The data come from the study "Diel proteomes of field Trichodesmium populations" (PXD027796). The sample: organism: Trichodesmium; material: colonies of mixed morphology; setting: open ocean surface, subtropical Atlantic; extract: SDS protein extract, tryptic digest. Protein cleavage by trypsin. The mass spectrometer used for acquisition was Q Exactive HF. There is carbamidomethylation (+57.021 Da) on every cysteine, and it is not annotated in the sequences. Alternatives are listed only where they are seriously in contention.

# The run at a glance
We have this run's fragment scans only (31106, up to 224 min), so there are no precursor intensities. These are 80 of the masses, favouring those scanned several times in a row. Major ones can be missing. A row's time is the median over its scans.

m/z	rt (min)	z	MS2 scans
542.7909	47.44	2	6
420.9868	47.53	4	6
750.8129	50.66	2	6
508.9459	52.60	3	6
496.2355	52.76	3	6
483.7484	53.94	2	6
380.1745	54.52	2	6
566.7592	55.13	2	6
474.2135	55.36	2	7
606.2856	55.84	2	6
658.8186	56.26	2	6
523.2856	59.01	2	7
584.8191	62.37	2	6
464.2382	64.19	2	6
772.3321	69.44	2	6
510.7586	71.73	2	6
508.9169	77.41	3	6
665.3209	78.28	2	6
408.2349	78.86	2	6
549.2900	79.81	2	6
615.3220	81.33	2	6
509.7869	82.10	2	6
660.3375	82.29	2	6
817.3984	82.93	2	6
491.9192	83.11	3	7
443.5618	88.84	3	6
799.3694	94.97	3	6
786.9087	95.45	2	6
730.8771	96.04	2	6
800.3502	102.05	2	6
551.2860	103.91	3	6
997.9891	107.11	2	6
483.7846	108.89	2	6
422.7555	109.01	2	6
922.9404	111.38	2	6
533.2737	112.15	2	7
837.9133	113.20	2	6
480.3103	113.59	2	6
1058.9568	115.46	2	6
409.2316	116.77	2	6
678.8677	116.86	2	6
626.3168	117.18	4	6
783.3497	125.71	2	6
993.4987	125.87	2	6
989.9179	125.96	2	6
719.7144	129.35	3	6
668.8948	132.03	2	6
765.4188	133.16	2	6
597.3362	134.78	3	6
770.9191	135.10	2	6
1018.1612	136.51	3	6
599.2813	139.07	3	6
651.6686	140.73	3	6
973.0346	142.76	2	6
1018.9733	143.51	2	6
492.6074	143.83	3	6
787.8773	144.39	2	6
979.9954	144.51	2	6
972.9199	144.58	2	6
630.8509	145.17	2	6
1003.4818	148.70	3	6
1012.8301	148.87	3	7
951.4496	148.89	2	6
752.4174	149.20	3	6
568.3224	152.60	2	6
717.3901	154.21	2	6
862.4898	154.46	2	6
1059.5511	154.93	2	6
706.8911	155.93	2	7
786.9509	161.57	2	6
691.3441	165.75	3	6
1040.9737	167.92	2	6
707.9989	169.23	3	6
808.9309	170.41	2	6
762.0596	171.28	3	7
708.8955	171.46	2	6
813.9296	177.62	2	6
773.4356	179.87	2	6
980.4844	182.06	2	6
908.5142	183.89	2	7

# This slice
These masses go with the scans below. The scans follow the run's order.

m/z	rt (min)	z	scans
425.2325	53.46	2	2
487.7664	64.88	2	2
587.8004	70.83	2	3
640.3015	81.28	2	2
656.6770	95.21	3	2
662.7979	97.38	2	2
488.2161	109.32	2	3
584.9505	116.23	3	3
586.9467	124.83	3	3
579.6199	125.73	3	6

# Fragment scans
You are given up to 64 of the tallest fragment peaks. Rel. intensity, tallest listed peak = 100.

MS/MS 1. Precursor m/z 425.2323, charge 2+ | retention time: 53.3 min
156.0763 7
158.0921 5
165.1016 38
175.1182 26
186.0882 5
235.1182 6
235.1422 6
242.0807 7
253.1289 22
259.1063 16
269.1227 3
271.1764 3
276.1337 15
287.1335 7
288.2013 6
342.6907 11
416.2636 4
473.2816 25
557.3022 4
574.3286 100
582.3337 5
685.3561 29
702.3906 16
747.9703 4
Proposed sequence: FQTGQLR [almost certain, 99%]
What each peak is:
156.0763 7 none
158.0921 5 y1-NH3
165.1016 38 none
175.1182 26 y1
186.0882 5 int(GQ)
235.1182 6 none
235.1422 6 none
242.0807 7 none
253.1289 22 none
259.1063 16 b2-NH3
269.1227 3 int(QTG-H2O)
271.1764 3 y2-NH3
276.1337 15 b2
287.1335 7 int(QTG)
288.2013 6 y2
342.6907 11 y6-H2O++
416.2636 4 y3
473.2816 25 y4
557.3022 4 y5-NH3
574.3286 100 y5
582.3337 5 none
685.3561 29 y6-NH3
702.3906 16 y6
747.9703 4 none

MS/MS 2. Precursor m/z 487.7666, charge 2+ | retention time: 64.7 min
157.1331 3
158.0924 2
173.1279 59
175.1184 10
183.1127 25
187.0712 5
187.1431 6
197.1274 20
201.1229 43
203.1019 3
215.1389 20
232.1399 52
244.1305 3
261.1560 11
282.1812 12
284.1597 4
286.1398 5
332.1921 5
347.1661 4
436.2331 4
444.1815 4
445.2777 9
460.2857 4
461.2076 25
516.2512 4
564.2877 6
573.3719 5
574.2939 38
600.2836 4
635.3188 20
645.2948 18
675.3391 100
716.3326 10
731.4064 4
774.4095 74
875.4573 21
Proposed sequence: VTVTLNDGR [almost certain, 99%]
What each peak is:
157.1331 3 none
158.0924 2 y1-NH3
173.1279 59 a2
175.1184 10 y1
183.1127 25 b2-H2O
187.0712 5 none
187.1431 6 int(TL-CO)
197.1274 20 int(TL-H2O)
201.1229 43 b2
203.1019 3 none
215.1389 20 int(TL)
232.1399 52 y2
244.1305 3 none
261.1560 11 none
282.1812 12 b3-H2O
284.1597 4 none
286.1398 5 none
332.1921 5 none
347.1661 4 y3
436.2331 4 none
444.1815 4 y4-NH3
445.2777 9 none
460.2857 4 none
461.2076 25 y4
516.2512 4 none
564.2877 6 none
573.3719 5 none
574.2939 38 y5
600.2836 4 none
635.3188 20 none
645.2948 18 none
675.3391 100 y6
716.3326 10 none
731.4064 4 none
774.4095 74 y7
875.4573 21 y8

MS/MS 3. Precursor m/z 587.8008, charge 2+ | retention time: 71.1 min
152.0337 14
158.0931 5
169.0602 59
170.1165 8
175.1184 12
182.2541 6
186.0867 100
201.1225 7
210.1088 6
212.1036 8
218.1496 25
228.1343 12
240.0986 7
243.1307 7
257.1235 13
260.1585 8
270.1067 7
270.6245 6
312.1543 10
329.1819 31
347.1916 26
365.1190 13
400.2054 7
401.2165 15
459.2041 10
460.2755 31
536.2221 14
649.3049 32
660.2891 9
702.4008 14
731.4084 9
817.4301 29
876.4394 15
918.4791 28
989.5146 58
Proposed sequence: GQATDIEIEAK [almost certain, 99%]
What each peak is:
152.0337 14 none
158.0931 5 a2
169.0602 59 b2-NH3
170.1165 8 none
175.1184 12 none
182.2541 6 none
186.0867 100 b2
201.1225 7 y2-NH3
210.1088 6 none
212.1036 8 none
218.1496 25 y2
228.1343 12 none
240.0986 7 b3-NH3
243.1307 7 none
257.1235 13 b3
260.1585 8 none
270.1067 7 none
270.6245 6 none
312.1543 10 none
329.1819 31 y3-H2O
347.1916 26 y3
365.1190 13 none
400.2054 7 none
401.2165 15 none
459.2041 10 int(TDIE)
460.2755 31 y4
536.2221 14 none
649.3049 32 none
660.2891 9 none
702.4008 14 y6
731.4084 9 none
817.4301 29 y7
876.4394 15 none
918.4791 28 y8
989.5146 58 y9

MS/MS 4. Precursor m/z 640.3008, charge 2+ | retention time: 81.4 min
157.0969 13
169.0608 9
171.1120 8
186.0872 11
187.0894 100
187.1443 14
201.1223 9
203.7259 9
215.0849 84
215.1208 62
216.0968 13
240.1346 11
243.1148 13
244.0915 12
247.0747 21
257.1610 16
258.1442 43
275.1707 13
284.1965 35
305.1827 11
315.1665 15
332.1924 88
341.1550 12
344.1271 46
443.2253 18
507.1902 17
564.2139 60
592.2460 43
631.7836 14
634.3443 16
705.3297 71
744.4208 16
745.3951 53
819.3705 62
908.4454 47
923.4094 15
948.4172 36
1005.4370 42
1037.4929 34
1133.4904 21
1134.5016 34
Proposed sequence: unknown

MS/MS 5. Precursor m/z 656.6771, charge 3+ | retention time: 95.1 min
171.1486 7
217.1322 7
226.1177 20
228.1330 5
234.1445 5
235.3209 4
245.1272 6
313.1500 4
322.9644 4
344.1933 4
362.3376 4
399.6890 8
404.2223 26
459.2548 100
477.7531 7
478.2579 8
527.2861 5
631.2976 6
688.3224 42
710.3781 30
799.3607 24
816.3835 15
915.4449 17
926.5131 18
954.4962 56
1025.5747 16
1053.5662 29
Proposed sequence: VVREPQ[Deamidated]PFVVQGGDPQSK [highly likely, 90%]
What each peak is:
171.1486 7 a2
217.1322 7 int(PF-CO)
226.1177 20 int(PQ)
228.1330 5 int(VQ)
234.1445 5 y2
235.3209 4 none
245.1272 6 int(PF)
313.1500 4 int(PQS)
322.9644 4 none
344.1933 4 y3-H2O
362.3376 4 none
399.6890 8 y8-H2O++
404.2223 26 b7++
459.2548 100 y4
477.7531 7 b8++
478.2579 8 b8++ iso1
527.2861 5 b9++
631.2976 6 y6
688.3224 42 y7
710.3781 30 b6
799.3607 24 y8-NH3
816.3835 15 y8
915.4449 17 y9
926.5131 18 none
954.4962 56 b8
1025.5747 16 a9
1053.5662 29 b9

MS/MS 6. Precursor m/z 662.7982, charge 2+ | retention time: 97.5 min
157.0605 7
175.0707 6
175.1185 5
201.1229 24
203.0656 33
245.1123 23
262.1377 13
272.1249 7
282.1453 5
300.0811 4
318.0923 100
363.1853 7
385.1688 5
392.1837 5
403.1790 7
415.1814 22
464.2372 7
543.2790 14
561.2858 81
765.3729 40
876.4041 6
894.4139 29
Proposed sequence: SDDLEGFPTTDK [almost certain, 99%]
What each peak is:
157.0605 7 none
175.0707 6 a2
175.1185 5 none
201.1229 24 none
203.0656 33 b2
245.1123 23 y2-NH3
262.1377 13 y2
272.1249 7 none
282.1453 5 none
300.0811 4 b3-H2O
318.0923 100 b3
363.1853 7 y3
385.1688 5 none
392.1837 5 none
403.1790 7 none
415.1814 22 int(DLEG)
464.2372 7 y4
543.2790 14 y5-H2O
561.2858 81 y5
765.3729 40 y7
876.4041 6 y8-H2O
894.4139 29 y8

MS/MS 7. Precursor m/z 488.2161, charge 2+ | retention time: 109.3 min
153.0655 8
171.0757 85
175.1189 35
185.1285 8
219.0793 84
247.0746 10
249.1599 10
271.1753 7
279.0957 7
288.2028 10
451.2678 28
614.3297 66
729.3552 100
Proposed sequence: DMDYYLR [highly likely, 95%]
What each peak is:
153.0655 8 none
171.0757 85 none
175.1189 35 y1
185.1285 8 none
219.0793 84 a2
247.0746 10 b2
249.1599 10 none
271.1753 7 y2-NH3
279.0957 7 int(DY)
288.2028 10 y2
451.2678 28 y3
614.3297 66 y4
729.3552 100 y5

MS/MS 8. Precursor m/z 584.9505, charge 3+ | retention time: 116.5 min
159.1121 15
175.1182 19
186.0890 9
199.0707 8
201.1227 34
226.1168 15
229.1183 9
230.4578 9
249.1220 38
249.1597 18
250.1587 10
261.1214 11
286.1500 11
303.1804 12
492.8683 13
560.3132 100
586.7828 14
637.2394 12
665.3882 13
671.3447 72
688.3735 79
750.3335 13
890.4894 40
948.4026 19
Proposed sequence: YPSSSDLESVQGSLQR [highly likely, 85%]
What each peak is:
159.1121 15 none
175.1182 19 y1
186.0890 9 none
199.0707 8 none
201.1227 34 int(SL)
226.1168 15 none
229.1183 9 int(DL)
230.4578 9 none
249.1220 38 none
249.1597 18 none
250.1587 10 none
261.1214 11 b2
286.1500 11 y2-NH3
303.1804 12 y2
492.8683 13 none
560.3132 100 y5
586.7828 14 none
637.2394 12 b6
665.3882 13 none
671.3447 72 y6-NH3
688.3735 79 y6
750.3335 13 b7
890.4894 40 none
948.4026 19 b9-H2O

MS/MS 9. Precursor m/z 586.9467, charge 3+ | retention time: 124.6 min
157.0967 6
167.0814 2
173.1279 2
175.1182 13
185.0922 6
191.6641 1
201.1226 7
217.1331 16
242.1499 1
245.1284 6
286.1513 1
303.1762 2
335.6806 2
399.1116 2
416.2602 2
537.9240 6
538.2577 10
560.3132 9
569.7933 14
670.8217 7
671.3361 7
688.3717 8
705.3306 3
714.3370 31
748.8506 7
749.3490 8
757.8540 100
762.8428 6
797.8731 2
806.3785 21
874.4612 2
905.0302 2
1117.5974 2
Proposed sequence: FPSSSDLESVQGSIQR + a sodium ion in place of a proton (+21.982 Da) (site open) [highly likely, 90%]
What each peak is:
157.0967 6 int(PS-CO)
167.0814 2 int(PS-H2O)
173.1279 2 int(SI-CO)
175.1182 13 y1
185.0922 6 int(PS)
191.6641 1 none
201.1226 7 int(SI)
217.1331 16 a2
242.1499 1 int(IQ)
245.1284 6 b2
286.1513 1 y2-NH3
303.1762 2 y2
335.6806 2 y6-H2O++
399.1116 2 none
416.2602 2 y3
537.9240 6 y15+++
538.2577 10 y15+++ iso1
560.3132 9 y5
569.7933 14 y10++
670.8217 7 y12++
671.3361 7 none
688.3717 8 y6
705.3306 3 y13-H2O++
714.3370 31 y13++
748.8506 7 y14-H2O++
749.3490 8 y14-H2O++ iso1
757.8540 100 y14++
762.8428 6 none
797.8731 2 y15-NH3++
806.3785 21 y15++
874.4612 2 none
905.0302 2 none
1117.5974 2 none

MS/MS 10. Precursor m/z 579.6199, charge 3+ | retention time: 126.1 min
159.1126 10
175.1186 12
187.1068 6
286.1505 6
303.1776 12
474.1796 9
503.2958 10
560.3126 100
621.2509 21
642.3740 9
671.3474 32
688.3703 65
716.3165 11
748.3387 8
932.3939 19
Against scan 9, the neutral mass is about 21.98 Da lighter. The peaks in common include that scan's y1, y2, y5 and y6.
Proposed sequence: FPSSSDLESVQGSIQR [highly likely, 90%]
What each peak is:
159.1126 10 int(SV-CO)
175.1186 12 y1
187.1068 6 int(SV)
286.1505 6 y2-NH3
303.1776 12 y2
474.1796 9 int(PSSSD)
503.2958 10 y4
560.3126 100 y5
621.2509 21 b6
642.3740 9 none
671.3474 32 y6-NH3
688.3703 65 y6
716.3165 11 b7-H2O
748.3387 8 none
932.3939 19 b9-H2O

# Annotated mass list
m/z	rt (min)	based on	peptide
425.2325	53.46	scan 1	FQTGQLR
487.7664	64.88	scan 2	VTVTLNDGR
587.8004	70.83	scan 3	GQATDIEIEAK
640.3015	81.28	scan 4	unlabelled
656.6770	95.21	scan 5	VVREPQ[Deamidated]PFVVQGGDPQSK
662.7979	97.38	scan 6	SDDLEGFPTTDK
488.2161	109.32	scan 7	DMDYYLR
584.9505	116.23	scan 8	YPSSSDLESVQGSLQR
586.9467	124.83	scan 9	FPSSSDLESVQGSIQR plus a sodium ion in place of a proton (+21.982 Da), site not determined
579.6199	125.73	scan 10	FPSSSDLESVQGSIQR